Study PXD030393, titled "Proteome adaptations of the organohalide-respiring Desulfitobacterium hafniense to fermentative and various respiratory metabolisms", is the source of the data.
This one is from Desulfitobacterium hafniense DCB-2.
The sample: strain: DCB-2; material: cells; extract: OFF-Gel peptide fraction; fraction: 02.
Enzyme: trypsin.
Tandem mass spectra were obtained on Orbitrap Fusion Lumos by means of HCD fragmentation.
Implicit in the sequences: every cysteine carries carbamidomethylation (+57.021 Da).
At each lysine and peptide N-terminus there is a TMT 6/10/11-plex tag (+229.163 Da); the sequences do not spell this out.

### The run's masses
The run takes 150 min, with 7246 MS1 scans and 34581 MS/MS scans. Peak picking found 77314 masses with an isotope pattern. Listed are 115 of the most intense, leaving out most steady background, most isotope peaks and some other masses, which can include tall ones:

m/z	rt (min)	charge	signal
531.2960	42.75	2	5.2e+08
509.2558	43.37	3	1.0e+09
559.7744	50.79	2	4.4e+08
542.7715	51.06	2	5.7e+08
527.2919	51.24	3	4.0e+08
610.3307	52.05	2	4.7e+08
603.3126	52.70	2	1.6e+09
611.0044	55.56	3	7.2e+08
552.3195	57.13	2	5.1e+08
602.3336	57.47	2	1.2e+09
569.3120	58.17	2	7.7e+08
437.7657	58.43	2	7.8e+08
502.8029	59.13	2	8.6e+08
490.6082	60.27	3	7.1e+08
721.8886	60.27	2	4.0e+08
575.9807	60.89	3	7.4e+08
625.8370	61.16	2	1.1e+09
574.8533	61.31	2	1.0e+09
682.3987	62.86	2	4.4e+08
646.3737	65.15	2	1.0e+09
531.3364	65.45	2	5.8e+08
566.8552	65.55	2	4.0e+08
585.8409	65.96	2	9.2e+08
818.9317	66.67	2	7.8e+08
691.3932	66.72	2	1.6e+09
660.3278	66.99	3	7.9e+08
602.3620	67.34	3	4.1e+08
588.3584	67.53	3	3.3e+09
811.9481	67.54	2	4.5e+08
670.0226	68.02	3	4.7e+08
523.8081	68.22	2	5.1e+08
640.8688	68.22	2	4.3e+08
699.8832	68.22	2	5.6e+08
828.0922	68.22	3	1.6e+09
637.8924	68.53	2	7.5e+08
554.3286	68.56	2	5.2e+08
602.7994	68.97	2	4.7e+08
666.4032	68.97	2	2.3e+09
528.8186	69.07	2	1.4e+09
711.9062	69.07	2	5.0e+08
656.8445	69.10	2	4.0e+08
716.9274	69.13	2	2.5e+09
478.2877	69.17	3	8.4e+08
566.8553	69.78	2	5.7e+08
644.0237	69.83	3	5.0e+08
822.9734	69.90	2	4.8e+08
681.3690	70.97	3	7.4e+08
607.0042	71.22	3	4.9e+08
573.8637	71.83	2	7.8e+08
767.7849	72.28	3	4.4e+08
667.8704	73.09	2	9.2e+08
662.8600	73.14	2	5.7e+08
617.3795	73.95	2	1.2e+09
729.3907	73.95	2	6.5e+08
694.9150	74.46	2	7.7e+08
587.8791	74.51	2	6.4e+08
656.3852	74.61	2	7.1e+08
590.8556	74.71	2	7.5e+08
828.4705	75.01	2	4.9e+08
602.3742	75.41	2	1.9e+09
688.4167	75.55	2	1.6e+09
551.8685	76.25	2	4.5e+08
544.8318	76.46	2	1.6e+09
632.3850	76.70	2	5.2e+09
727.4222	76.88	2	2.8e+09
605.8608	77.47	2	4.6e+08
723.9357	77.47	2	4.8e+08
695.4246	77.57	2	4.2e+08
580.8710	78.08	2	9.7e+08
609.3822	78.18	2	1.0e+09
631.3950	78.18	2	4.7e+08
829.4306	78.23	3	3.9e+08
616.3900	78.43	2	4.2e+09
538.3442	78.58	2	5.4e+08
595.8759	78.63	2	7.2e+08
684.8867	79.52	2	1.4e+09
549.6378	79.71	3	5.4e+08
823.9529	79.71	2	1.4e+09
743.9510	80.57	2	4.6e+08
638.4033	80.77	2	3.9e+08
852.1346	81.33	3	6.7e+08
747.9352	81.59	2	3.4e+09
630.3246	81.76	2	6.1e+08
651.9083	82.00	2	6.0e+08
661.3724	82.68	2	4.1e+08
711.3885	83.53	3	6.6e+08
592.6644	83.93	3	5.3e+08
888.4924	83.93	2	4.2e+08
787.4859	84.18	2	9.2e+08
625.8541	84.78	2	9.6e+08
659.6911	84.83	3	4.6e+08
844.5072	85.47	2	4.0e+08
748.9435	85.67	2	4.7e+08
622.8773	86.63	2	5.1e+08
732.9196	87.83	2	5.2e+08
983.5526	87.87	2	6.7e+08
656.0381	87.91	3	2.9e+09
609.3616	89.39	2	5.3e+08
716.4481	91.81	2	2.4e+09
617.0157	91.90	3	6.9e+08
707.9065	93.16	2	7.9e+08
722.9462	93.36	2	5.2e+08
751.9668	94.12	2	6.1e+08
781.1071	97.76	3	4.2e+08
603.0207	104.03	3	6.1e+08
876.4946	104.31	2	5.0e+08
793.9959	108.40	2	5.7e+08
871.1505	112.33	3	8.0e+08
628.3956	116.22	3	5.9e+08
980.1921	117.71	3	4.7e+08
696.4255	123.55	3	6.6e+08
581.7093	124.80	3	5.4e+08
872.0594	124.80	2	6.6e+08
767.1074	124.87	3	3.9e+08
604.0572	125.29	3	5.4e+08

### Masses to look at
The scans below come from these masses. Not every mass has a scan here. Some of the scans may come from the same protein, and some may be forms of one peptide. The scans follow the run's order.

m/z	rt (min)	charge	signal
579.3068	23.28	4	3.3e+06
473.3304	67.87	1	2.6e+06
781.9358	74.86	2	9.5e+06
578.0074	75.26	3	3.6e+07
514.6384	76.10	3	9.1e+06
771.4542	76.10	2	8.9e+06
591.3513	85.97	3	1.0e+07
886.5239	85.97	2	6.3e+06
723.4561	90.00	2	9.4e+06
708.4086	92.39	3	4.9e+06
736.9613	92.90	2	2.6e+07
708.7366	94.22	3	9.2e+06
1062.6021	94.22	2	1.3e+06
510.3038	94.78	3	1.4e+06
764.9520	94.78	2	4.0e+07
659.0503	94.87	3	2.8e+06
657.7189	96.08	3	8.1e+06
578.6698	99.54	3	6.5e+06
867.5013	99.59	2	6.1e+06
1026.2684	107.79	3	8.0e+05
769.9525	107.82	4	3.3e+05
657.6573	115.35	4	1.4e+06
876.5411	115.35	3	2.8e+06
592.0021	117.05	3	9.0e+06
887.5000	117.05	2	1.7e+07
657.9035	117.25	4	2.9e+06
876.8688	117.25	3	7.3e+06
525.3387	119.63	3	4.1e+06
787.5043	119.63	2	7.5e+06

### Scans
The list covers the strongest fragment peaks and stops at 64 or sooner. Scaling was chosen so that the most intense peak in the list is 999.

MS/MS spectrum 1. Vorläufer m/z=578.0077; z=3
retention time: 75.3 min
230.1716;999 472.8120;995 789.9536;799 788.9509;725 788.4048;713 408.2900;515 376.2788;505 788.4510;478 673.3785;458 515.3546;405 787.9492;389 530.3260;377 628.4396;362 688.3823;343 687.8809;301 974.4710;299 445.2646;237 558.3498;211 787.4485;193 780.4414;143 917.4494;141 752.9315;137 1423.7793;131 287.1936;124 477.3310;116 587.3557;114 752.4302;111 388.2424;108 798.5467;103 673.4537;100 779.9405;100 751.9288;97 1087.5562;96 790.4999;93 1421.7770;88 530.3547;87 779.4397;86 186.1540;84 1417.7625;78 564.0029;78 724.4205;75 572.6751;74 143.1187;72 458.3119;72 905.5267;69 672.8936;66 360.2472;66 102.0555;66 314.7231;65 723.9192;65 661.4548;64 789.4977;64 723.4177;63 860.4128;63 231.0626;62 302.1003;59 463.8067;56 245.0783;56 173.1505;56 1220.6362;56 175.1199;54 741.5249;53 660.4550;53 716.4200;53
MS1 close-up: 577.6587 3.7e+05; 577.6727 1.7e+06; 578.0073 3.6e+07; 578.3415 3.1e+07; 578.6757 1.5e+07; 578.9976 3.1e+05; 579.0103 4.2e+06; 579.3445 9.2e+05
Fragment ions:
102.0555 → imm(E)
230.1716 → tag ion
231.0626 → internal-DD
245.0783 → internal-DE
287.1936 → b1
302.1003 → internal-DEG
314.7231 → y3-NH3++
360.2472 → a2
376.2788 → y1
388.2424 → b2
408.2900 → y5++
445.2646 → b3
463.8067 → y6-H2O++
472.8120 → y6++
515.3546 → y2-NH3
530.3260 → y7++
530.3547 → a4
558.3498 → b4
628.4396 → y3-NH3
672.8936 → y10++
673.3785 → b5
723.4177 → y11++
723.9192 → y11++ M+1
724.4205 → y11++ M+2
741.5249 → y4-NH3
788.4048 → b6
798.5467 → y5-NH3
917.4494 → b7
974.4710 → b8
1087.5562 → b9
Interpretation: GTGLDDEGLIRK
P(correct): 99%
From: Nicotinate-nucleotide--dimethylbenzimidazole phosphoribosyltransferase (cobT, B8G2F3)

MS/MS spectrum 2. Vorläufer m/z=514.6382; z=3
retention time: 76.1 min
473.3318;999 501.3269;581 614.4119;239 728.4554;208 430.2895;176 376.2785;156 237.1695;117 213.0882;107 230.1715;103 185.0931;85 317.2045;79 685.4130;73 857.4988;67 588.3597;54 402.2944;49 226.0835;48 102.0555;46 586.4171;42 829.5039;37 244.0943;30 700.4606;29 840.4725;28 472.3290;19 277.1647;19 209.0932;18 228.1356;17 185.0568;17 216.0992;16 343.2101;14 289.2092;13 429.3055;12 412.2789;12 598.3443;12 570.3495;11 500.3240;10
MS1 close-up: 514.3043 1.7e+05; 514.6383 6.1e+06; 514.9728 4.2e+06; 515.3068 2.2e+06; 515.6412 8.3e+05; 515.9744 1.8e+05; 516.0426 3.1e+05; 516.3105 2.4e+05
Fragment ions:
185.0931 → internal-PD-CO
213.0882 → internal-PD
216.0992 → internal-NQ(+0.98)-CO
228.1356 → internal-IN
230.1715 → tag ion
237.1695 → y2++
244.0943 → internal-NQ(+0.98)
289.2092 → a1
317.2045 → b1
343.2101 → y4++
376.2785 → y1
402.2944 → a2
412.2789 → b2-H2O
430.2895 → b2
473.3318 → y2
501.3269 → b3
570.3495 → y3-H2O
586.4171 → a4
588.3597 → y3
614.4119 → b4
685.4130 → y4
700.4606 → a5
728.4554 → b5
829.5039 → a6
840.4725 → b6-NH3
857.4988 → b6
Interpretation: SIAINQ(+0.98)PDPK
P(correct): 98%
From: Nicotinate-nucleotide--dimethylbenzimidazole phosphoribosyltransferase (cobT, B8G2F3)

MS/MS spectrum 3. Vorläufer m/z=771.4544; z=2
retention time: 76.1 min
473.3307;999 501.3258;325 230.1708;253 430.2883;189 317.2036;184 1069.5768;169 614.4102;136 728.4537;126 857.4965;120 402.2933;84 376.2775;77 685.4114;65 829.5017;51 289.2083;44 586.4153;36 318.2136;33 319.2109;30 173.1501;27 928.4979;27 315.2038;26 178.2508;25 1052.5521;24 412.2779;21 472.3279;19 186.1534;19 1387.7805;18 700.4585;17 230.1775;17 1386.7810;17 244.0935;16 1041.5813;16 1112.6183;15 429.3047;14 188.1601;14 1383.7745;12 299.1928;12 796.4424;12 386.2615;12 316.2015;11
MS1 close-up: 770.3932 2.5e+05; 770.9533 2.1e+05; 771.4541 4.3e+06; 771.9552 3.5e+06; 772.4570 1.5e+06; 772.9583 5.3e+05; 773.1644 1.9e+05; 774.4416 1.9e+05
Same neutral mass as scan 2, in a different charge state and at about the same time. Shared peaks include that scan's b2, b3, b4, b5, b6, y1, y2 and y4.
Fragment ions:
230.1708 → tag ion
244.0935 → internal-NQ(+0.98)
289.2083 → a1
317.2036 → b1
376.2775 → y1
402.2933 → a2
412.2779 → b2-H2O
430.2883 → b2
473.3307 → y2
501.3258 → b3
586.4153 → a4
614.4102 → b4
685.4114 → y4
700.4585 → a5
728.4537 → b5
796.4424 → y5-H2O
829.5017 → a6
857.4965 → b6
928.4979 → y6
1041.5813 → y7
1052.5521 → b8-NH3
1069.5768 → b8
1112.6183 → y8
Interpretation: SIAINQ(+0.98)PDPK
P(correct): 98%
From: Nicotinate-nucleotide--dimethylbenzimidazole phosphoribosyltransferase (cobT, B8G2F3)

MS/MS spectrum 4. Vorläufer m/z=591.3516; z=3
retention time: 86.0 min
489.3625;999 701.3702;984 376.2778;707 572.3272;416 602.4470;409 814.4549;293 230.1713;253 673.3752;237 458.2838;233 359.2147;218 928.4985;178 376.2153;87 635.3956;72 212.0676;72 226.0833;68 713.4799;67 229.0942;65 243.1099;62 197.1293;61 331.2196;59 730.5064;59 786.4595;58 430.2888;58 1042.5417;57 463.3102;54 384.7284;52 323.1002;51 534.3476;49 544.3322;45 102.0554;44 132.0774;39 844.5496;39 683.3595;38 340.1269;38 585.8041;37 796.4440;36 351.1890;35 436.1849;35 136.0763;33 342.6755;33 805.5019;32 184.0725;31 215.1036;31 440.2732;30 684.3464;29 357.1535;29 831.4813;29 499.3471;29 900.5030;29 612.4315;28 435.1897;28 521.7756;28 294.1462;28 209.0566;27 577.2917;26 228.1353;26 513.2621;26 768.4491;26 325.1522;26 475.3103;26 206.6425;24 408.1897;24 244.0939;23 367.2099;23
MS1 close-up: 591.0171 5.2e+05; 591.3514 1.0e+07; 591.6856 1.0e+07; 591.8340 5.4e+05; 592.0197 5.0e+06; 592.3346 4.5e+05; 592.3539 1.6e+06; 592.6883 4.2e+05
Fragment ions:
102.0554 → imm(E)
226.0833 → internal-NE-H2O
228.1353 → internal-LN
229.0942 → internal-NN
230.1713 → tag ion
243.1099 → internal-NQ
244.0939 → internal-NE
331.2196 → a1
357.1535 → internal-NNQ
359.2147 → b1
376.2778 → y1
430.2888 → a2
440.2732 → b2-H2O
458.2838 → b2
489.3625 → y2
544.3322 → a3
572.3272 → b3
602.4470 → y3
673.3752 → a4
683.3595 → b4-H2O
684.3464 → b4-NH3
701.3702 → b4
713.4799 → y4-NH3
730.5064 → y4
786.4595 → a5
796.4440 → b5-H2O
814.4549 → b5
844.5496 → y5
900.5030 → a6
928.4985 → b6
1042.5417 → b7
Interpretation: EVNELNNQLLK
P(correct): 99%
From: FlgN family protein (Dhaf_4196, B8FTW1)

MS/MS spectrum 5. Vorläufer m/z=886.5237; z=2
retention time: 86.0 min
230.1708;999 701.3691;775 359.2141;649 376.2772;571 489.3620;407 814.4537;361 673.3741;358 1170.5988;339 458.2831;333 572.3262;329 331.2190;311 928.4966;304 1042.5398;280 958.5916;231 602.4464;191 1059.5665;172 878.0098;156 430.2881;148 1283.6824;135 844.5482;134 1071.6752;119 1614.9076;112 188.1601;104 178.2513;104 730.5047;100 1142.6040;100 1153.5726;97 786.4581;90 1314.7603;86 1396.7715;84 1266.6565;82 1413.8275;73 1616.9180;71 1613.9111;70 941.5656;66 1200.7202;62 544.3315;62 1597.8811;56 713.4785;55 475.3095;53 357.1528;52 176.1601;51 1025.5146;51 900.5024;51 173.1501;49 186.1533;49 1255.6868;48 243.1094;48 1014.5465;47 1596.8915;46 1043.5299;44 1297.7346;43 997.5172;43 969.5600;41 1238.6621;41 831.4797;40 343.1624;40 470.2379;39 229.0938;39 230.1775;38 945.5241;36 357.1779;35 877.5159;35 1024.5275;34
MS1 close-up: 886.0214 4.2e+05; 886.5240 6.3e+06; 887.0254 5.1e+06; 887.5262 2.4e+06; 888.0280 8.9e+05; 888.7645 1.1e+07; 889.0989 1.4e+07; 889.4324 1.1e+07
The same neutral mass as scan 4, in a different charge state and at about the same time. Recurring here: scan 4's b5, b6, b7, y1, y2, y3, y4 and y5.
Fragment ions:
229.0938 → internal-NN
230.1708 → tag ion
243.1094 → internal-NQ
331.2190 → a1
343.1624 → internal-VNE
357.1528 → internal-NNQ
357.1779 → internal-NEL
359.2141 → b1
376.2772 → y1
430.2881 → a2
458.2831 → b2
470.2379 → internal-LNNQ
489.3620 → y2
544.3315 → a3
572.3262 → b3
602.4464 → y3
673.3741 → a4
701.3691 → b4
713.4785 → y4-NH3
730.5047 → y4
786.4581 → a5
814.4537 → b5
844.5482 → y5
877.5159 → p-H2O++
878.0098 → p-NH3++
900.5024 → a6
928.4966 → b6
941.5656 → y6-NH3
958.5916 → y6
1014.5465 → a7
1024.5275 → b7-H2O
1025.5146 → b7-NH3
1042.5398 → b7
1071.6752 → y7
1142.6040 → a8
1153.5726 → b8-NH3
1170.5988 → b8
1200.7202 → y8
1255.6868 → a9
1266.6565 → b9-NH3
1283.6824 → b9
1297.7346 → y9-NH3
1314.7603 → y9
1396.7715 → b10
1413.8275 → y10
Interpretation: EVNELNNQLLK
P(correct): 99%
From: FlgN family protein (Dhaf_4196, B8FTW1)

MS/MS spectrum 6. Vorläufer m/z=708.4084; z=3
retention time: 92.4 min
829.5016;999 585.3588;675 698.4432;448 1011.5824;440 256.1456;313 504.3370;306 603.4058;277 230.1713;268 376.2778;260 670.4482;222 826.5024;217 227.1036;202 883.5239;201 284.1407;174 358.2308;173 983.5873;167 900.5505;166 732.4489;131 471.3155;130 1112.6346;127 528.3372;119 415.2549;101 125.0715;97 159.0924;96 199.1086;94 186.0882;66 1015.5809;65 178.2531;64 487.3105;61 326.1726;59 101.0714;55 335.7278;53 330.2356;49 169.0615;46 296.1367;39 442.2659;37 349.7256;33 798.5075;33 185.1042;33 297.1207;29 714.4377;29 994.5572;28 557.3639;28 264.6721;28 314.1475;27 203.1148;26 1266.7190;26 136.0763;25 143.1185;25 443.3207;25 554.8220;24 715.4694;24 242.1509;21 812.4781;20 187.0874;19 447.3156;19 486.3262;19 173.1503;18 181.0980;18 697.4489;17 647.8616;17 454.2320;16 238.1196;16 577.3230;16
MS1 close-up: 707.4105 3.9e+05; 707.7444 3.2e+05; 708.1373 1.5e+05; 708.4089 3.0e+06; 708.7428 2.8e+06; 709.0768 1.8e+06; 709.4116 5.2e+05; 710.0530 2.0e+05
Fragment ions:
101.0714 → imm(Q)
159.0924 → imm(W)
186.0882 → internal-QG
199.1086 → internal-PE-CO
227.1036 → internal-PE
230.1713 → tag ion
242.1509 → internal-IQ
256.1456 → internal-PW-CO
284.1407 → internal-PW
314.1475 → internal-QGQ
326.1726 → internal-PEV
330.2356 → a1
358.2308 → b1
376.2778 → y1
415.2549 → y5++
443.3207 → a2
454.2320 → internal-PEVQ
471.3155 → b2
486.3262 → y2-H2O
487.3105 → y2-NH3
504.3370 → y2
528.3372 → b3
557.3639 → a4
585.3588 → b4
603.4058 → y3
670.4482 → a5
698.4432 → b5
714.4377 → y4-H2O
732.4489 → y4
798.5075 → a6
812.4781 → y5-NH3
826.5024 → b6
829.5016 → y5
883.5239 → b7
983.5873 → a8
994.5572 → b8-NH3
1011.5824 → b8
1015.5809 → y6
1112.6346 → y7
Interpretation: QLGGIQGQPWPEVQK
P(correct): 99%
From: Nicotinate-nucleotide--dimethylbenzimidazole phosphoribosyltransferase (cobT, B8G2F3)

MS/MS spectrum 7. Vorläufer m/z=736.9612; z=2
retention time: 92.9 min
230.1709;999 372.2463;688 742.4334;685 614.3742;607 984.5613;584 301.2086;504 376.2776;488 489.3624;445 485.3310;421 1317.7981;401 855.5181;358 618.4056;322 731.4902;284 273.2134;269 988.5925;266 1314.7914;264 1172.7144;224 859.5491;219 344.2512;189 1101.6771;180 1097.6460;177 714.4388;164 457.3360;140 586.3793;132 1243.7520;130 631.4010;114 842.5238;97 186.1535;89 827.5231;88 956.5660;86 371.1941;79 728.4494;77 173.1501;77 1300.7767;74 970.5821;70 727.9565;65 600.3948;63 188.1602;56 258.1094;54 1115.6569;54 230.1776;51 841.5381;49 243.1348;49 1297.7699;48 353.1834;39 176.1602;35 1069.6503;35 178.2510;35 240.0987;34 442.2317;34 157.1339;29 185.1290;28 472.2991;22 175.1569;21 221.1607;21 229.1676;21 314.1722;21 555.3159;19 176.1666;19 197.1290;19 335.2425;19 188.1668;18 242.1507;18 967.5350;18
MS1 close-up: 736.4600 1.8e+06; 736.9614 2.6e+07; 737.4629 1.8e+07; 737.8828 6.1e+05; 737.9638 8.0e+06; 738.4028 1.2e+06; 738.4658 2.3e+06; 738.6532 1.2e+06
Fragment ions:
157.1339 → internal-AL-CO
185.1290 → internal-AL
230.1709 → tag ion
240.0987 → internal-EQ-H2O
242.1507 → internal-QL
243.1348 → internal-LE
258.1094 → internal-EQ
273.2134 → a1
301.2086 → b1
314.1722 → internal-ALE
344.2512 → a2
353.1834 → internal-LEQ-H2O
371.1941 → internal-LEQ
372.2463 → b2
376.2776 → y1
442.2317 → internal-ALEQ
457.3360 → a3
485.3310 → b3
489.3624 → y2
586.3793 → a4
600.3948 → y3-H2O
614.3742 → b4
618.4056 → y3
714.4388 → a5
727.9565 → p-H2O++
728.4494 → p-NH3++
731.4902 → y4
742.4334 → b5
827.5231 → a6
841.5381 → y5-H2O
842.5238 → y5-NH3
855.5181 → b6
859.5491 → y5
956.5660 → a7
967.5350 → b7-NH3
970.5821 → y6-H2O
984.5613 → b7
988.5925 → y6
1069.6503 → a8
1097.6460 → b8
1101.6771 → y7
1172.7144 → y8
Interpretation: AALEQLELK
P(correct): 99%
From: Nicotinate-nucleotide--dimethylbenzimidazole phosphoribosyltransferase (cobT, B8G2F3)

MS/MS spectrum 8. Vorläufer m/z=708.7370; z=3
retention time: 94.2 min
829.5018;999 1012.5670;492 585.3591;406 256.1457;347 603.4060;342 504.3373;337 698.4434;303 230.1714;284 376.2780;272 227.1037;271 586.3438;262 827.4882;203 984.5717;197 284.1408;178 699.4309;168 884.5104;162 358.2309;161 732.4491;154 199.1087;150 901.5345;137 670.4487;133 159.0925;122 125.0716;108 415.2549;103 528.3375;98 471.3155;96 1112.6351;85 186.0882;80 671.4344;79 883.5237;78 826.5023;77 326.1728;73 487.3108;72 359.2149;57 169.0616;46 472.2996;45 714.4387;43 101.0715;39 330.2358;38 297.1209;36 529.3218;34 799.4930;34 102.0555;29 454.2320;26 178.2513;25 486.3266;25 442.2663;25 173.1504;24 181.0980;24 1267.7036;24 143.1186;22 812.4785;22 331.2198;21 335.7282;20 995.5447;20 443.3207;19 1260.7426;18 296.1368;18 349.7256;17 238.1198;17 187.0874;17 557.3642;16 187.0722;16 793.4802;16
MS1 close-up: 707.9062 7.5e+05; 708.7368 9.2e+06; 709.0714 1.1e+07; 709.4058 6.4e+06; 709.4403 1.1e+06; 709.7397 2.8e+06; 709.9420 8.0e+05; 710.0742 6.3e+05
Relative to scan 6, this peptide measures about 0.99 Da heavier. Recurring here: that scan's b7, y1, y2, y3, y4, y5, y5++ and y7. Shifted by that mass: scan 6's b8 to 1012.5670.
Fragment ions:
101.0715 → imm(Q)
102.0555 → imm(E)
159.0925 → imm(W)
186.0882 → internal-QG
187.0722 → internal-GQ(+0.98)
199.1087 → internal-Q(+0.98)P-CO
227.1037 → internal-Q(+0.98)P
230.1714 → tag ion
256.1457 → internal-PW-CO
284.1408 → internal-PW
326.1728 → internal-PEV
330.2358 → a1
358.2309 → b1
376.2780 → y1
415.2549 → y5++
443.3207 → a2
454.2320 → internal-PEVQ
471.3155 → b2
486.3266 → y2-H2O
487.3108 → y2-NH3
504.3373 → y2
528.3375 → b3
557.3642 → a4
585.3591 → b4
603.4060 → y3
670.4487 → a5
698.4434 → b5
714.4387 → y4-H2O
732.4491 → y4
812.4785 → y5-NH3
826.5023 → b6
829.5018 → y5
883.5237 → b7
984.5717 → a8
995.5447 → b8-NH3
1012.5670 → b8
1112.6351 → y7
Interpretation: QLGGIQGQ(+0.98)PWPEVQK
P(correct): 95%
Lower-ranked matches: QLGGIQ(+0.98)GQPWPEVQK (prob. 5%)
From: Nicotinate-nucleotide--dimethylbenzimidazole phosphoribosyltransferase (cobT, B8G2F3)

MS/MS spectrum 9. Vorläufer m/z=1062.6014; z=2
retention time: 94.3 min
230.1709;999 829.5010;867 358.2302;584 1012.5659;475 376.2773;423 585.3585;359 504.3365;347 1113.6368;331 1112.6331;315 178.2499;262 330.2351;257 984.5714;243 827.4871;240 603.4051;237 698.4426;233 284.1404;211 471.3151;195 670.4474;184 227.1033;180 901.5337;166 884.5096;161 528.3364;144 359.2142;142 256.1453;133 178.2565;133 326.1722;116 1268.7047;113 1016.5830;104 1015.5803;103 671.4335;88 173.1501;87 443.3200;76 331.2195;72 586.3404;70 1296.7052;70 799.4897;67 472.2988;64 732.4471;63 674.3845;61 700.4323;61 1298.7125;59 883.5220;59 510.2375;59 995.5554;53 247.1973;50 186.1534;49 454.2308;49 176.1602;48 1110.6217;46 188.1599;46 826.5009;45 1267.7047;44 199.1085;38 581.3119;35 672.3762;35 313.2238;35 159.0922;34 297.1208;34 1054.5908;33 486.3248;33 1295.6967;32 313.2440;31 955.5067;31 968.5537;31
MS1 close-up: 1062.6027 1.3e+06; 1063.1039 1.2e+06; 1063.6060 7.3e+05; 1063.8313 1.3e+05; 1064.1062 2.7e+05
The same neutral mass as scan 8, in a different charge state and at about the same time. Shared peaks include scan 8's b7, b8, y1, y2, y3, y4, y5 and y7.
Fragment ions:
159.0922 → imm(W)
199.1085 → internal-Q(+0.98)P-CO
227.1033 → internal-Q(+0.98)P
230.1709 → tag ion
256.1453 → internal-PW-CO
284.1404 → internal-PW
326.1722 → internal-PEV
330.2351 → a1
358.2302 → b1
376.2773 → y1
443.3200 → a2
454.2308 → internal-PEVQ
471.3151 → b2
486.3248 → y2-H2O
504.3365 → y2
510.2375 → internal-Q(+0.98)PWP
528.3364 → b3
585.3585 → b4
603.4051 → y3
670.4474 → a5
698.4426 → b5
732.4471 → y4
826.5009 → b6
829.5010 → y5
883.5220 → b7
984.5714 → a8
1012.5659 → b8
1015.5803 → y6
1016.5830 → y6 M+1
1112.6331 → y7
1113.6368 → y7 M+1
1267.7047 → a10
1295.6967 → b10
Interpretation: QLGGIQGQ(+0.98)PWPEVQK
P(correct): 80%
Lower-ranked matches: QLGGIQ(+0.98)GQPWPEVQK (prob. 20%)
From: Nicotinate-nucleotide--dimethylbenzimidazole phosphoribosyltransferase (cobT, B8G2F3)

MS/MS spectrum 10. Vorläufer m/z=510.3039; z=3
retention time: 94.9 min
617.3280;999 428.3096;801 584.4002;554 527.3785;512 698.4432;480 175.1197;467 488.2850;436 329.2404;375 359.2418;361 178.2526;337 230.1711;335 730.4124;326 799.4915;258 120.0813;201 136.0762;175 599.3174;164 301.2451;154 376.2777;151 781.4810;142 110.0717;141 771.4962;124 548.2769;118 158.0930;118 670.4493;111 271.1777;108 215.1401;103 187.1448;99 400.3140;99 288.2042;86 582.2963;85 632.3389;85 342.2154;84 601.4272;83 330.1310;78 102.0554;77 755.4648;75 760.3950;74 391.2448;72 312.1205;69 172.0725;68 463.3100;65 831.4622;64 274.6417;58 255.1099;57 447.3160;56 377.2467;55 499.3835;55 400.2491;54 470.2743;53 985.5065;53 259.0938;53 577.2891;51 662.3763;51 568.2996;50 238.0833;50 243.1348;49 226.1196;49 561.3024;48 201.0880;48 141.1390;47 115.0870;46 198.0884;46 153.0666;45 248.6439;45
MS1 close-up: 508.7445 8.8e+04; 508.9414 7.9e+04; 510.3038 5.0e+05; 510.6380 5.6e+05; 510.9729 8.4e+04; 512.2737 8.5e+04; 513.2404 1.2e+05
Fragment ions:
102.0554 → imm(E)
158.0930 → y1-NH3
172.0725 → internal-GN
175.1197 → y1
187.1448 → internal-TL-CO
201.0880 → internal-EA
215.1401 → internal-TL
230.1711 → tag ion
243.1348 → internal-LE
259.0938 → internal-EE
271.1777 → y2-NH3
288.2042 → y2
301.2451 → a1
312.1205 → internal-EEA-H2O
329.2404 → b1
330.1310 → internal-EEA
342.2154 → y3-NH3
359.2418 → y3
400.3140 → a2
428.3096 → b2
470.2743 → y4-H2O
488.2850 → y4
499.3835 → a3
527.3785 → b3
584.4002 → b4
599.3174 → y5-H2O
617.3280 → y5
670.4493 → a5
698.4432 → b5
730.4124 → y6
771.4962 → a6
781.4810 → b6-H2O
799.4915 → b6
831.4622 → y7
985.5065 → y9-NH3
Interpretation: VVVGNTLEEALR
P(correct): 99%
From: Uncharacterized protein (Dhaf_0992, B8FYG5)

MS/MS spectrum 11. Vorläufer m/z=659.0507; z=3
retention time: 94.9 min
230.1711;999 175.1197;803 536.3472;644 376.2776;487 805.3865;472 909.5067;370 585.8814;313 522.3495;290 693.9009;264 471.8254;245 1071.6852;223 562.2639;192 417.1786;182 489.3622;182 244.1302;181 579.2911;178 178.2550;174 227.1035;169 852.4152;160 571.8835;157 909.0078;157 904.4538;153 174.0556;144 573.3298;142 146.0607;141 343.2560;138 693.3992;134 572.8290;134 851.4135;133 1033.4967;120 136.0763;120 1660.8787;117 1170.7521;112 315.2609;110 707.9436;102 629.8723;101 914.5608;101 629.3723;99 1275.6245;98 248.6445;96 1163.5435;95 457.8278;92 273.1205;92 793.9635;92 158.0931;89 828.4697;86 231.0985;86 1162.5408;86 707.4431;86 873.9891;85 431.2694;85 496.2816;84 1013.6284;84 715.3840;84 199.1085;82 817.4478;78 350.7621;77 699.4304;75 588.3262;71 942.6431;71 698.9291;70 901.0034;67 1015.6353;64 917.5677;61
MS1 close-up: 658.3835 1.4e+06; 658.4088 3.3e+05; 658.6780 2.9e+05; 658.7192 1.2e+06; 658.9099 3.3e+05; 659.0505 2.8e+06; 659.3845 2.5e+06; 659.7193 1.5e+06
Fragment ions:
158.0931 → y1-NH3
175.1197 → y1
199.1085 → internal-PE-CO
227.1035 → internal-PE
230.1711 → tag ion
273.1205 → y2-NH3
315.2609 → a1
343.2560 → b1
350.7621 → b2++
417.1786 → internal-PEW(+3.99)
471.8254 → b4++
536.3472 → b5++
562.2639 → y4-NH3
579.2911 → y4
585.8814 → b6++
698.9291 → b8++
699.4304 → b8++ M+1
793.9635 → b9++
805.3865 → y6
904.4538 → y7
942.6431 → b4
1033.4967 → y8
1071.6852 → b5
1162.5408 → y9
1163.5435 → y9 M+1
1170.7521 → b6
1275.6245 → y10
Interpretation: LKLEEVPEW(+3.99)VDR
P(correct): 90%
From: Uncharacterized protein (Dhaf_0992, B8FYG5)

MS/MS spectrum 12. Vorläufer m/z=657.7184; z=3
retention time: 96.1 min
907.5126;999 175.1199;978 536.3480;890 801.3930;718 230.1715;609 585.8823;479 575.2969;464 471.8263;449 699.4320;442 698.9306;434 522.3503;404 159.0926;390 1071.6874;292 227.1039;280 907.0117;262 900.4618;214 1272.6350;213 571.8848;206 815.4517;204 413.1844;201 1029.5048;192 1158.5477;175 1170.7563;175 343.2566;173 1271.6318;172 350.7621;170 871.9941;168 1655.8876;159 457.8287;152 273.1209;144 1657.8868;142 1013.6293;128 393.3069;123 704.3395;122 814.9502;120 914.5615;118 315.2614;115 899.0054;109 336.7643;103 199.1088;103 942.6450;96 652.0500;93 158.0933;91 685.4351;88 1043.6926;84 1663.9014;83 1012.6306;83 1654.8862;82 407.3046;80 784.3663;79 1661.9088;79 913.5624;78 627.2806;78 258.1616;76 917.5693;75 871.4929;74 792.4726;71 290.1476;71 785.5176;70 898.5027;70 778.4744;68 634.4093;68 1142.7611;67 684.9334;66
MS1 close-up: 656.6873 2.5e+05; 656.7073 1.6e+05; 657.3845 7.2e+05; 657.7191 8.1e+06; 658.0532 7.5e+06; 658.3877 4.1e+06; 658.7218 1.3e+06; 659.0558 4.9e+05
Against scan 11, this peptide measures about 4.00 Da lighter. Shared peaks include scan 11's b4, b4++, b5, b5++, b6, b6++, b8++ and y1. Moved by the same mass: that scan's y4 to 575.2969, y6 to 801.3930, y7 to 900.4618, y8 to 1029.5048, y9 to 1158.5477.
Fragment ions:
158.0933 → y1-NH3
159.0926 → imm(W)
175.1199 → y1
199.1088 → internal-PE-CO
227.1039 → internal-PE
230.1715 → tag ion
273.1209 → y2-NH3
290.1476 → y2
315.2614 → a1
343.2566 → b1
350.7621 → b2++
407.3046 → b3++
413.1844 → internal-PEW
471.8263 → b4++
536.3480 → b5++
575.2969 → y4
585.8823 → b6++
627.2806 → internal-PEWVD
634.4093 → b7++
652.0500 → p-NH3+++
698.9306 → b8++
699.4320 → b8++ M+1
704.3395 → y5
784.3663 → y6-NH3
801.3930 → y6
814.9502 → y11++
815.4517 → y11++ M+1
900.4618 → y7
942.6450 → b4
1029.5048 → y8
1043.6926 → a5
1071.6874 → b5
1142.7611 → a6
1158.5477 → y9
1170.7563 → b6
1271.6318 → y10
1272.6350 → y10 M+1
Interpretation: LKLEEVPEWVDR
P(correct): 99%
From: Uncharacterized protein (Dhaf_0992, B8FYG5)

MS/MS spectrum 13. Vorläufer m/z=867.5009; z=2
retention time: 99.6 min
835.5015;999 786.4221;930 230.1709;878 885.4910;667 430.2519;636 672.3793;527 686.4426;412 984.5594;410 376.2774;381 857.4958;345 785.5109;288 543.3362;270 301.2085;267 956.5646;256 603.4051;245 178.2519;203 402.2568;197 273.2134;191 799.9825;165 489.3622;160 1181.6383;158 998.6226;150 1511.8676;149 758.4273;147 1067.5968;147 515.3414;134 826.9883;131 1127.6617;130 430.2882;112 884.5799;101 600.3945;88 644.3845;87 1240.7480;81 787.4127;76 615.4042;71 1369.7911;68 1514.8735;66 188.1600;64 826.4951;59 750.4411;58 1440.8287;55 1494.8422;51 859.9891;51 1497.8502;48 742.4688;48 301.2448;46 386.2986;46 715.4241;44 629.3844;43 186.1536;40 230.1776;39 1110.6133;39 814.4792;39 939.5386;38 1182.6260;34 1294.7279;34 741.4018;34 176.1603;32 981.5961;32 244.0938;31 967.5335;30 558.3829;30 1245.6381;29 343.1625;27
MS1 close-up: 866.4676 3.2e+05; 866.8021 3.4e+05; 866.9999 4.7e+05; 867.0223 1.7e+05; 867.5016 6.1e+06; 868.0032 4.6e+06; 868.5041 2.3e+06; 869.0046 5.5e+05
Fragment ions:
230.1709 → tag ion
244.0938 → internal-EN
273.2134 → a1
301.2085 → b1
343.1625 → internal-ENV
376.2774 → y1
402.2568 → a2
430.2519 → b2
489.3622 → y2
515.3414 → a3
543.3362 → b3
603.4051 → y3
644.3845 → a4
672.3793 → b4
686.4426 → y4-CH4SO
750.4411 → y4
758.4273 → a5
785.5109 → y5-CH4SO
786.4221 → b5
835.5015 → p-CH4SO++
857.4958 → a6
884.5799 → y6-CH4SO
885.4910 → b6
956.5646 → a7
967.5335 → b7-NH3
984.5594 → b7
998.6226 → y7-CH4SO
1067.5968 → b8-CH4SO
1127.6617 → y8-CH4SO
1181.6383 → b9-CH4SO
1240.7480 → y9-CH4SO
1245.6381 → b9
1294.7279 → b10-CH4SO
1369.7911 → y10-CH4SO
Interpretation: AELENVVM(+15.99)NLK
P(correct): 99%
From: FlgN family protein (Dhaf_4196, B8FTW1)

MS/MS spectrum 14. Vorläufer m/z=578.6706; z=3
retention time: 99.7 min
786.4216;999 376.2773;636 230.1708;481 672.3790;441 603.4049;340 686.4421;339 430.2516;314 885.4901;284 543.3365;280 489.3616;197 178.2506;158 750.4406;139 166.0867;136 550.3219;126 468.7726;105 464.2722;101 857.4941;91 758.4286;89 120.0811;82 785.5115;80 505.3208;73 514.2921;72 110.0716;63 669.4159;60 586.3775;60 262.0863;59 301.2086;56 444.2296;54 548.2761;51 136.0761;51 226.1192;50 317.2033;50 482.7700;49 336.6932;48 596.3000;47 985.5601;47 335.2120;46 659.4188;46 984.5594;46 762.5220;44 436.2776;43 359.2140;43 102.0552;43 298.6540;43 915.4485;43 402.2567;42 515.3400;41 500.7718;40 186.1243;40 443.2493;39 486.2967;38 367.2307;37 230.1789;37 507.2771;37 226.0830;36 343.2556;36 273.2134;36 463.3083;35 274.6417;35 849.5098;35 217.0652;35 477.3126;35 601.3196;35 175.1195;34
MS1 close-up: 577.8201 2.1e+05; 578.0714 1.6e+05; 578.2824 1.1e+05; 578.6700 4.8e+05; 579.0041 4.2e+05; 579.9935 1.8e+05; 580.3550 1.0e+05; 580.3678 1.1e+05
Same neutral mass as scan 13, at another charge and at about the same time. Shared peaks include scan 13's b4, b5, b6, b7, y1, y2, y3 and y4.
Fragment ions:
102.0552 → imm(E)
230.1708 → tag ion
262.0863 → internal-M(+15.99)N
273.2134 → a1
301.2086 → b1
376.2773 → y1
402.2567 → a2
430.2516 → b2
489.3616 → y2
515.3400 → a3
543.3365 → b3
586.3775 → y3-NH3
603.4049 → y3
672.3790 → b4
686.4421 → y4-CH4SO
750.4406 → y4
758.4286 → a5
785.5115 → y5-CH4SO
786.4216 → b5
849.5098 → y5
857.4941 → a6
885.4901 → b6
984.5594 → b7
985.5601 → b7 M+1
Interpretation: AELENVVM(+15.99)NLK
P(correct): 99%
From: FlgN family protein (Dhaf_4196, B8FTW1)

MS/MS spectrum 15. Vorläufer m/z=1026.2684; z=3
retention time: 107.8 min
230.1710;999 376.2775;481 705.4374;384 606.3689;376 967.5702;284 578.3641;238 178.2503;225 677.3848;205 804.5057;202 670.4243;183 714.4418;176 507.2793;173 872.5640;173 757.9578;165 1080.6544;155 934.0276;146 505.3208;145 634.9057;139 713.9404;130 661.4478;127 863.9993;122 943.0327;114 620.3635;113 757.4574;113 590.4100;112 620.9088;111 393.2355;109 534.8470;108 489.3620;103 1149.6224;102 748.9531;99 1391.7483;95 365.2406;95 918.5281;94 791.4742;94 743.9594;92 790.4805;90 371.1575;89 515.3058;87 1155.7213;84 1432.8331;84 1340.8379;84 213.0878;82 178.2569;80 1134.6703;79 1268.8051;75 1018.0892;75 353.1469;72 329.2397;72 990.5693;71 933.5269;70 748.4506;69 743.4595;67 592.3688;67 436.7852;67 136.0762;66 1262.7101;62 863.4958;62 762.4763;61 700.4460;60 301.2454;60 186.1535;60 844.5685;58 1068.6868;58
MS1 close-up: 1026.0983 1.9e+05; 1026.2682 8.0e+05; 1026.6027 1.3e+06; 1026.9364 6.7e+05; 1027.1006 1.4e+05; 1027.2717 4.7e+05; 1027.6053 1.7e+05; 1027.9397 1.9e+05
Fragment ions:
136.0762 → imm(Y)
213.0878 → internal-PD
230.1710 → tag ion
301.2454 → a1
329.2397 → b1
371.1575 → internal-PDGT
376.2775 → y1
436.7852 → b4++
505.3208 → y2
515.3058 → b3
534.8470 → b6++
578.3641 → b7++
606.3689 → y3
634.9057 → b8++
670.4243 → b9++
705.4374 → y4
713.9404 → b10++
714.4418 → b10++ M+1
748.4506 → b11-H2O++
748.9531 → b11-H2O++ M+1
757.4574 → b11++
757.9578 → b11++ M+1
804.5057 → y5
844.5685 → a4
863.4958 → b13++
863.9993 → b13++ M+1
872.5640 → b4
933.5269 → b15-H2O++
934.0276 → b15-NH3++
967.5702 → y6
990.5693 → b16-NH3++
1068.6868 → b6
1080.6544 → y7
1155.7213 → b7
1268.8051 → b8
Interpretation: VGEKPVSIASSPDGTILYVVTEK
P(correct): 99%
From: 40-residue YVTN family beta-propeller repeat protein (Dhaf_3472, B8FQ29)

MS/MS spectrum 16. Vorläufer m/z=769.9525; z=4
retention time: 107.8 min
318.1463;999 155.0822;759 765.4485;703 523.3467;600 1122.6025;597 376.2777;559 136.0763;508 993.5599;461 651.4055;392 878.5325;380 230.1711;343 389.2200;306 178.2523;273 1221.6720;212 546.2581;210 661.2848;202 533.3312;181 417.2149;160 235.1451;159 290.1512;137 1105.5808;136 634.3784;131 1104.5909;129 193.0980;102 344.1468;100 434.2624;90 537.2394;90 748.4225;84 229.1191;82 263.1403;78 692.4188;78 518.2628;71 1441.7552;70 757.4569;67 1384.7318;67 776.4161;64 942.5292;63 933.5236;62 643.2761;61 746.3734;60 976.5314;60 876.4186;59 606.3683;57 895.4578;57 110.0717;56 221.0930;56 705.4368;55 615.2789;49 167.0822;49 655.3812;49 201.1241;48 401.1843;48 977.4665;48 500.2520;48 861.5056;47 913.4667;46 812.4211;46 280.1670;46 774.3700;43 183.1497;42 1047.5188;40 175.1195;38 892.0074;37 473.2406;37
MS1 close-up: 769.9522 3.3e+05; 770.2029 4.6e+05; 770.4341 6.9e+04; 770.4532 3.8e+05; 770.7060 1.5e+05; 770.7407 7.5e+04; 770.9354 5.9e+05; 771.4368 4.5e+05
The same neutral mass as scan 15, in a different charge state and at about the same time. Shared peaks include scan 15's b11++, y1, y3 and y4.
Fragment ions:
136.0763 → imm(Y)
230.1711 → tag ion
376.2777 → y1
606.3683 → y3
705.4368 → y4
757.4569 → b11++
765.4485 → p-H2O++++
892.0074 → b14++
933.5236 → b15-H2O++
942.5292 → b15++
Interpretation: VGEKPVSIASSPDGTILYVVTEK
P(correct): 90%
From: 40-residue YVTN family beta-propeller repeat protein (Dhaf_3472, B8FQ29)

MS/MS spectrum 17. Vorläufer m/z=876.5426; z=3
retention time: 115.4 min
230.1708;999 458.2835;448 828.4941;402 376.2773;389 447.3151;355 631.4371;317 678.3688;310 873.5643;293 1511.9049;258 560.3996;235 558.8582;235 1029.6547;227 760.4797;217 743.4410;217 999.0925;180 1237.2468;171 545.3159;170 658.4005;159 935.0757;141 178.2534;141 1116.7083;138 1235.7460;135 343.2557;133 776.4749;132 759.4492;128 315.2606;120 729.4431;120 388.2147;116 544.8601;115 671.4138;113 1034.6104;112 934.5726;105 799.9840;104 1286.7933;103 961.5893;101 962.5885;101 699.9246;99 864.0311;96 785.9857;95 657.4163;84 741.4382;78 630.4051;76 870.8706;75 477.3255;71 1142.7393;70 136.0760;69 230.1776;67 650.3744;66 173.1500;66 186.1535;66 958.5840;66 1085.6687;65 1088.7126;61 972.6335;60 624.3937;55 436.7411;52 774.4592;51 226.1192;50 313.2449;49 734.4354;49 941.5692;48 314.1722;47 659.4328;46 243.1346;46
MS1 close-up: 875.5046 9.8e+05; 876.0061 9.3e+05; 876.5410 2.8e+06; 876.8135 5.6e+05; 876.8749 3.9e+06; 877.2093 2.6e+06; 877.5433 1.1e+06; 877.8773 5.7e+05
Fragment ions:
226.1192 → internal-PQ
230.1708 → tag ion
243.1346 → internal-LE
314.1722 → internal-LEA
315.2606 → a1
343.2557 → b1
376.2773 → y1
447.3151 → y2
458.2835 → b2
545.3159 → b3
558.8582 → b6++
560.3996 → y3
630.4051 → a4
631.4371 → y4
658.4005 → b4
659.4328 → internal-SLTK
671.4138 → b8++
699.9246 → b9++
734.4354 → b10-H2O++
741.4382 → b5-H2O
743.4410 → b10++
759.4492 → b5
760.4797 → y5
799.9840 → b11++
828.4941 → b12++
870.8706 → p-NH3+++
873.5643 → y6
934.5726 → b14++
935.0757 → b14++ M+1
972.6335 → y7
999.0925 → b15++
1029.6547 → y8
1034.6104 → b16++
1085.6687 → y17++
1088.7126 → a6
1116.7083 → b6
1142.7393 → y9
1286.7933 → y11
1511.9049 → y13
Interpretation: LDSLTKPQGSLGVLEALAK
P(correct): 99%
From: Nicotinate-nucleotide--dimethylbenzimidazole phosphoribosyltransferase (cobT, B8G2F3)

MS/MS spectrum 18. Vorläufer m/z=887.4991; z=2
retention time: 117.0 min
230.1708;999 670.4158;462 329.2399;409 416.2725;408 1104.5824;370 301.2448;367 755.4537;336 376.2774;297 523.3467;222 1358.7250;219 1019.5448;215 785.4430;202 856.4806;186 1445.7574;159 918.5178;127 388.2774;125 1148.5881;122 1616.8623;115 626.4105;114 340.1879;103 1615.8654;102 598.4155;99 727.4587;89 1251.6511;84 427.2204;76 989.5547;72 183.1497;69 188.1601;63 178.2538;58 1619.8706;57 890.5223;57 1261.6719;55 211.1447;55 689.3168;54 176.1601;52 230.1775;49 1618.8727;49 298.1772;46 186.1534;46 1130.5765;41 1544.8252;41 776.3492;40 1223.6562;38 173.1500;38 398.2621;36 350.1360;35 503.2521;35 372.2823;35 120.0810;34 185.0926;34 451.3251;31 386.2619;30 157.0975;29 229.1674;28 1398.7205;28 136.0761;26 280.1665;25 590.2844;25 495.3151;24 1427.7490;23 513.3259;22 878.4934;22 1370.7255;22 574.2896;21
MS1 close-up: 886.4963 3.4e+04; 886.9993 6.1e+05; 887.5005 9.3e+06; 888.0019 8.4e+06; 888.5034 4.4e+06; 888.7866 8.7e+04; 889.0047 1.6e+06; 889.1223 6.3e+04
Fragment ions:
120.0810 → imm(F)
136.0761 → imm(Y)
157.0975 → internal-SP-CO
183.1497 → internal-PL-CO
185.0926 → internal-SP
211.1447 → internal-PL
230.1708 → tag ion
280.1665 → internal-SPL-H2O
298.1772 → internal-SPL
301.2448 → a1
329.2399 → b1
340.1879 → internal-PLE
350.1360 → internal-YAD
376.2774 → y1
388.2774 → a2
398.2621 → b2-H2O
416.2725 → b2
427.2204 → internal-SPLE
495.3151 → b3-H2O
503.2521 → internal-PLEY
513.3259 → b3
523.3467 → y2
574.2896 → internal-PLEYA
598.4155 → a4
626.4105 → b4
670.4158 → y3
689.3168 → internal-PLEYAD
727.4587 → a5
755.4537 → b5
785.4430 → y4
856.4806 → y5
878.4934 → p-H2O++
890.5223 → a6
918.5178 → b6
989.5547 → b7
1019.5448 → y6
1104.5824 → b8
1130.5765 → y7-H2O
1148.5881 → y7
1223.6562 → a9
1251.6511 → b9
1261.6719 → y8
1358.7250 → y9
1370.7255 → a10
1398.7205 → b10
1427.7490 → y10-H2O
1445.7574 → y10
Interpretation: VSPLEYADFFK
P(correct): 99%
From: Uncharacterized protein (Dhaf_0992, B8FYG5)

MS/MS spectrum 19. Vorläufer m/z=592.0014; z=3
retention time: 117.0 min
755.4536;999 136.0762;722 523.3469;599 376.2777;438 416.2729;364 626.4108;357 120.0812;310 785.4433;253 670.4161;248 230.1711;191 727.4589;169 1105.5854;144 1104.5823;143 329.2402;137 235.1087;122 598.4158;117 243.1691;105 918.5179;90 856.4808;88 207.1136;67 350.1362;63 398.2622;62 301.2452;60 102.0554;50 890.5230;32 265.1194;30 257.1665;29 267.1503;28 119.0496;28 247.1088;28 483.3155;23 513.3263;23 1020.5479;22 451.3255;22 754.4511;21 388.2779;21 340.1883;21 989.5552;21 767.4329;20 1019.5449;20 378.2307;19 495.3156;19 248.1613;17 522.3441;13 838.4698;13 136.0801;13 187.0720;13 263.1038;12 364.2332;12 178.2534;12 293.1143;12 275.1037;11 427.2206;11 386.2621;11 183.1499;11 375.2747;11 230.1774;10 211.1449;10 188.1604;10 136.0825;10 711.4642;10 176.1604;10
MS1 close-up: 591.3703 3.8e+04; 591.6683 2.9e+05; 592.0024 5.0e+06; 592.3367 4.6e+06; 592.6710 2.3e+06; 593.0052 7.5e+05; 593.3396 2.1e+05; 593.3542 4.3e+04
The same neutral mass as scan 18, at another charge and at about the same time. The peaks in common include that scan's b7, b8, y1, y2, y3, y4, y5 and y6.
Fragment ions:
102.0554 → imm(E)
120.0812 → imm(F)
136.0762 → imm(Y)
183.1499 → internal-PL-CO
187.0720 → internal-AD
207.1136 → internal-YA-CO
211.1449 → internal-PL
230.1711 → tag ion
235.1087 → internal-YA
263.1038 → internal-DF
265.1194 → internal-EY-CO
275.1037 → internal-EY-H2O
293.1143 → internal-EY
301.2452 → a1
329.2402 → b1
340.1883 → internal-PLE
350.1362 → internal-YAD
376.2777 → y1
388.2779 → a2
398.2622 → b2-H2O
416.2729 → b2
427.2206 → internal-SPLE
495.3156 → b3-H2O
513.3263 → b3
523.3469 → y2
598.4158 → a4
626.4108 → b4
670.4161 → y3
727.4589 → a5
755.4536 → b5
767.4329 → y4-H2O
785.4433 → y4
838.4698 → y5-H2O
856.4808 → y5
890.5230 → a6
918.5179 → b6
989.5552 → b7
1019.5449 → y6
1020.5479 → y6 M+1
1104.5823 → b8
1105.5854 → b8 M+1
Interpretation: VSPLEYADFFK
P(correct): 99%
From: Uncharacterized protein (Dhaf_0992, B8FYG5)

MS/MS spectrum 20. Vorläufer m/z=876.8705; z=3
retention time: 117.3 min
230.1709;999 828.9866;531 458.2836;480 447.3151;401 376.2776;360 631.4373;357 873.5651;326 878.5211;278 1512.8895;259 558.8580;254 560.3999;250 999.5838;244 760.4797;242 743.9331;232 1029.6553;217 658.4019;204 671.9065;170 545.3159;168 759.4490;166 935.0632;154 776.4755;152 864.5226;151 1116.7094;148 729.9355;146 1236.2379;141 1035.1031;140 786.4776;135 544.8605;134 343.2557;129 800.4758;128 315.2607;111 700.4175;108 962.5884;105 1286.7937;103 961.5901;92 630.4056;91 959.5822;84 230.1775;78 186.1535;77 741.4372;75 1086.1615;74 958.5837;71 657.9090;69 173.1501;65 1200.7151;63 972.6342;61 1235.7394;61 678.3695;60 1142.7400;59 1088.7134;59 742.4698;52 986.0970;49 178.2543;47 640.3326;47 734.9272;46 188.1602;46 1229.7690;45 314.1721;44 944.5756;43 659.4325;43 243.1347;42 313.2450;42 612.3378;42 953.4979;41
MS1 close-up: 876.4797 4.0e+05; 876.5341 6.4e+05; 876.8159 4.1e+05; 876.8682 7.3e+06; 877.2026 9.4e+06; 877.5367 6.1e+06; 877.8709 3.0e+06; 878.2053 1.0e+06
Relative to scan 17, the neutral mass is about 0.98 Da heavier. Shared peaks include scan 17's y3, y4, y5, y6, y7, y8, y9 and y11. Moved by the same mass, divided by the ion's charge: scan 17's b8++ to 671.9065, b9++ to 700.4175, b10++ to 743.9331, b11++ to 800.4758, b12++ to 828.9866.
Fragment ions:
230.1709 → tag ion
243.1347 → internal-LE
314.1721 → internal-LEA
315.2607 → a1
343.2557 → b1
376.2776 → y1
447.3151 → y2
458.2836 → b2
545.3159 → b3
558.8580 → b6++
560.3999 → y3
630.4056 → a4
631.4373 → y4
658.4019 → b4
659.4325 → internal-SLTK
671.9065 → b8++
700.4175 → b9++
734.9272 → b10-H2O++
741.4372 → b5-H2O
742.4698 → y5-H2O
743.9331 → b10++
759.4490 → b5
760.4797 → y5
800.4758 → b11++
828.9866 → b12++
873.5651 → y6
878.5211 → b13++
935.0632 → b14++
972.6342 → y7
986.0970 → y15++
999.5838 → b15++
1029.6553 → y8
1035.1031 → b16++
1086.1615 → y17++
1088.7134 → a6
1116.7094 → b6
1142.7400 → y9
1229.7690 → y10
1286.7937 → y11
1512.8895 → y13
Interpretation: LDSLTKPQ(+0.98)GSLGVLEALAK
P(correct): 95%
From: Nicotinate-nucleotide--dimethylbenzimidazole phosphoribosyltransferase (cobT, B8G2F3)

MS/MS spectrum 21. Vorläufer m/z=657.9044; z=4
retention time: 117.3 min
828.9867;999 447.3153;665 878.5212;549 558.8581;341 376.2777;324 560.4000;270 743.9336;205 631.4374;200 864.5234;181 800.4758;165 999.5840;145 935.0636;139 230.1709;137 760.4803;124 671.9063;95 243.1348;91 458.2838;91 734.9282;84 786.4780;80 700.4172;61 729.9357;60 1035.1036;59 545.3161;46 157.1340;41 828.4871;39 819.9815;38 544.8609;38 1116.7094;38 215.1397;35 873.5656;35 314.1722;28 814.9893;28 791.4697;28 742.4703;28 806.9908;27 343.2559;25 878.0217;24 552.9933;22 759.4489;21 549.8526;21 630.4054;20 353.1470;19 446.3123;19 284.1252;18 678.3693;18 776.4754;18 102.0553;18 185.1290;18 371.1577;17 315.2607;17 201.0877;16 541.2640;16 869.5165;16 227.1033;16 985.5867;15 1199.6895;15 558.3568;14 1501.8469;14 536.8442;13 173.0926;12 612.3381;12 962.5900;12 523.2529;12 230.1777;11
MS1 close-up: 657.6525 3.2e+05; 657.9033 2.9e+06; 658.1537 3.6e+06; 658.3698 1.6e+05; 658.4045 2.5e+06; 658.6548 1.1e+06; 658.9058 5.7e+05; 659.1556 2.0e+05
The same neutral mass as scan 20, at another charge and at about the same time. Shared peaks include scan 20's b15++, b16++, y1, y2, y3, y4, y5 and y6.
Fragment ions:
102.0553 → imm(E)
157.1340 → internal-AL-CO
173.0926 → internal-EA-CO
185.1290 → internal-AL
201.0877 → internal-EA
215.1397 → internal-LT
227.1033 → internal-PQ(+0.98)
230.1709 → tag ion
243.1348 → internal-LE
284.1252 → internal-PQ(+0.98)G
314.1722 → internal-LEA
315.2607 → a1
343.2559 → b1
371.1577 → internal-PQ(+0.98)GS
376.2777 → y1
447.3153 → y2
458.2838 → b2
541.2640 → internal-PQ(+0.98)GSLG
545.3161 → b3
549.8526 → b6-H2O++
558.8581 → b6++
560.4000 → y3
631.4374 → y4
671.9063 → b8++
700.4172 → b9++
734.9282 → b10-H2O++
742.4703 → y5-H2O
743.9336 → b10++
759.4489 → b5
760.4803 → y5
791.4697 → b11-H2O++
800.4758 → b11++
819.9815 → b12-H2O++
828.9867 → b12++
869.5165 → b13-H2O++
873.5656 → y6
878.5212 → b13++
935.0636 → b14++
999.5840 → b15++
1035.1036 → b16++
1116.7094 → b6
Interpretation: LDSLTKPQ(+0.98)GSLGVLEALAK
P(correct): 95%
From: Nicotinate-nucleotide--dimethylbenzimidazole phosphoribosyltransferase (cobT, B8G2F3)

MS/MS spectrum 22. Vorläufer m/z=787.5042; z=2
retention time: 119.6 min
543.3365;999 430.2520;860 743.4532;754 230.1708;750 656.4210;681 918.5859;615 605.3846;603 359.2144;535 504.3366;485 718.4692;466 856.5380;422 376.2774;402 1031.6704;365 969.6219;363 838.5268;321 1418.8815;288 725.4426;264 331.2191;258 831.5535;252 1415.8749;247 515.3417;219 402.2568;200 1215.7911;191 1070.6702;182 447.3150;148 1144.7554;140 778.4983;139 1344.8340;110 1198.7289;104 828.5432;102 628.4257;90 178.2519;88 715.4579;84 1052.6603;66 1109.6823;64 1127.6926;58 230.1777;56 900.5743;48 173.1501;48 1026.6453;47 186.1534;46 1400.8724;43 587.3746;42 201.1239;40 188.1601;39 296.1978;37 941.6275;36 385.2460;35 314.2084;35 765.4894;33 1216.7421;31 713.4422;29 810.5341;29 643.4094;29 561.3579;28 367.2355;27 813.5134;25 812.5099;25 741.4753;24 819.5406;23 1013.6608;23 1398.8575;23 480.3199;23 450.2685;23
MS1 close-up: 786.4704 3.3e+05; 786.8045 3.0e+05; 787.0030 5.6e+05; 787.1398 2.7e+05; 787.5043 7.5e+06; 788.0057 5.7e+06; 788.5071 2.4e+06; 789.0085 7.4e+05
Fragment ions:
201.1239 → internal-LS
230.1708 → tag ion
296.1978 → internal-LLS-H2O
314.2084 → internal-LLS
331.2191 → a1
359.2144 → b1
376.2774 → y1
385.2460 → internal-ALLS
402.2568 → a2
430.2520 → b2
447.3150 → y2
504.3366 → y3
515.3417 → a3
543.3365 → b3
587.3746 → y4-H2O
605.3846 → y4
628.4257 → a4
656.4210 → b4
715.4579 → a5
718.4692 → y5
725.4426 → b5-H2O
743.4532 → b5
778.4983 → p-H2O++
828.5432 → a6
831.5535 → y6
838.5268 → b6-H2O
856.5380 → b6
900.5743 → y7-H2O
918.5859 → y7
941.6275 → a7
969.6219 → b7
1013.6608 → y8-H2O
1031.6704 → y8
1052.6603 → b8-H2O
1070.6702 → b8
1109.6823 → b9-H2O
1127.6926 → b9
1144.7554 → y9
1198.7289 → b10
1215.7911 → y10
Interpretation: EALLSLLTGAK
P(correct): 99%
From: Nicotinate-nucleotide--dimethylbenzimidazole phosphoribosyltransferase (cobT, B8G2F3)

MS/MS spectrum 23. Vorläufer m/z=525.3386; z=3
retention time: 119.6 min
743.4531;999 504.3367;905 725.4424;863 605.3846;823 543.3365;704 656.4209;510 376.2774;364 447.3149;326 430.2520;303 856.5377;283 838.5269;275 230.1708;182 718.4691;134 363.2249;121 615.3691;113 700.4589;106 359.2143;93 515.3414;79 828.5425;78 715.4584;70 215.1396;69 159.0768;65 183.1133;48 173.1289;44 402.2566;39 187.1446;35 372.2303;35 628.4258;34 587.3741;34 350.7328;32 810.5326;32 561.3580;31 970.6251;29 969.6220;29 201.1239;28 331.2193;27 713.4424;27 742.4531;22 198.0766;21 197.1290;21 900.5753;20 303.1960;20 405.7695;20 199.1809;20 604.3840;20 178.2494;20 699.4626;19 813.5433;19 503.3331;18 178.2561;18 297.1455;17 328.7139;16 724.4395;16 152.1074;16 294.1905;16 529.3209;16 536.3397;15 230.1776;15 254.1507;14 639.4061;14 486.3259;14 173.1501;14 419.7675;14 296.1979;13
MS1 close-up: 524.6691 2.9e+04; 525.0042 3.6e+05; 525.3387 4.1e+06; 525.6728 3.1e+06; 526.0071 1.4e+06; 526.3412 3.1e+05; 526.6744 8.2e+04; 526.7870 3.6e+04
Same neutral mass as scan 22, in a different charge state and at about the same time. Recurring here: that scan's b5, b6, b7, y1, y2, y3, y4 and y5.
Fragment ions:
159.0768 → internal-TG
173.1289 → internal-LS-CO
183.1133 → internal-LS-H2O
187.1446 → internal-LT-CO
197.1290 → internal-LT-H2O
201.1239 → internal-LS
215.1396 → internal-LT
230.1708 → tag ion
294.1905 → y4-H2O++
303.1960 → y4++
331.2193 → a1
350.7328 → y5-H2O++
359.2143 → b1
376.2774 → y1
402.2566 → a2
430.2520 → b2
447.3149 → y2
486.3259 → y3-H2O
504.3367 → y3
515.3414 → a3
543.3365 → b3
587.3741 → y4-H2O
605.3846 → y4
628.4258 → a4
656.4209 → b4
700.4589 → y5-H2O
715.4584 → a5
718.4691 → y5
725.4424 → b5-H2O
743.4531 → b5
813.5433 → y6-H2O
828.5425 → a6
838.5269 → b6-H2O
856.5377 → b6
900.5753 → y7-H2O
969.6220 → b7
970.6251 → b7 M+1
Interpretation: EALLSLLTGAK
P(correct): 99%
From: Nicotinate-nucleotide--dimethylbenzimidazole phosphoribosyltransferase (cobT, B8G2F3)

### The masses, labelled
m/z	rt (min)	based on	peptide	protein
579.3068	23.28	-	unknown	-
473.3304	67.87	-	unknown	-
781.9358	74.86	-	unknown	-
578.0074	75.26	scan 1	GTGLDDEGLIRK	cobT
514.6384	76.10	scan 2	SIAINQ(+0.98)PDPK	cobT
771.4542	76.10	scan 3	SIAINQ(+0.98)PDPK	cobT
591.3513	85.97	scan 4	EVNELNNQLLK	FlgN family protein (B8FTW1)
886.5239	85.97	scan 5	EVNELNNQLLK	FlgN family protein (B8FTW1)
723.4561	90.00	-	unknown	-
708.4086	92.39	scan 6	QLGGIQGQPWPEVQK	cobT
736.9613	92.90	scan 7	AALEQLELK	cobT
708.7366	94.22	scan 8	QLGGIQGQ(+0.98)PWPEVQK (site uncertain)	cobT
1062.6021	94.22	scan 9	QLGGIQGQ(+0.98)PWPEVQK (site uncertain)	cobT
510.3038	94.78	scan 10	VVVGNTLEEALR	Uncharacterized protein (B8FYG5)
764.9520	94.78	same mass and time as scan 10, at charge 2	VVVGNTLEEALR	Uncharacterized protein (B8FYG5)
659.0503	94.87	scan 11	LKLEEVPEW(+3.99)VDR	Uncharacterized protein (B8FYG5)
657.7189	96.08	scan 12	LKLEEVPEWVDR	Uncharacterized protein (B8FYG5)
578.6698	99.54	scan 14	AELENVVM(+15.99)NLK	FlgN family protein (B8FTW1)
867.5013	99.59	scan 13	AELENVVM(+15.99)NLK	FlgN family protein (B8FTW1)
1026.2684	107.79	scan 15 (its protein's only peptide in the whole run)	VGEKPVSIASSPDGTILYVVTEK	40-residue YVTN family beta-propeller repeat protein (B8FQ29) (rests on one peptide)
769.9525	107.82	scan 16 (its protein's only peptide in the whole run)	VGEKPVSIASSPDGTILYVVTEK	40-residue YVTN family beta-propeller repeat protein (B8FQ29) (rests on one peptide)
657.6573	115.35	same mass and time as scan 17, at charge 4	LDSLTKPQGSLGVLEALAK	cobT
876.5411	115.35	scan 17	LDSLTKPQGSLGVLEALAK	cobT
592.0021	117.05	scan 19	VSPLEYADFFK	Uncharacterized protein (B8FYG5)
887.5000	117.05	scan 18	VSPLEYADFFK	Uncharacterized protein (B8FYG5)
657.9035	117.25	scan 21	LDSLTKPQ(+0.98)GSLGVLEALAK	cobT
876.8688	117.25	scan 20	LDSLTKPQ(+0.98)GSLGVLEALAK	cobT
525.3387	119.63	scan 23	EALLSLLTGAK	cobT
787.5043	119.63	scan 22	EALLSLLTGAK	cobT

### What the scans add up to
- Scans 1, 2, 3, 6, 7, 8, 9, 17, 20, 21, 22 and 23: 6 peptides of Nicotinate-nucleotide--dimethylbenzimidazole phosphoribosyltransferase (cobT, B8G2F3). These scans cover residues 44-77, 165-175, 220-231, 238-247 and 316-324 of its 368 residues.
- Scans 4, 5, 13 and 14: 2 peptides of FlgN family protein (Dhaf_4196, B8FTW1). These scans cover residues 96-117 of its 159 residues.
- Scans 10, 11, 12, 18 and 19: 3 peptides of Uncharacterized protein (Dhaf_0992, B8FYG5). These scans cover residues 166-176, 280-291 and 433-444 of its 533 residues.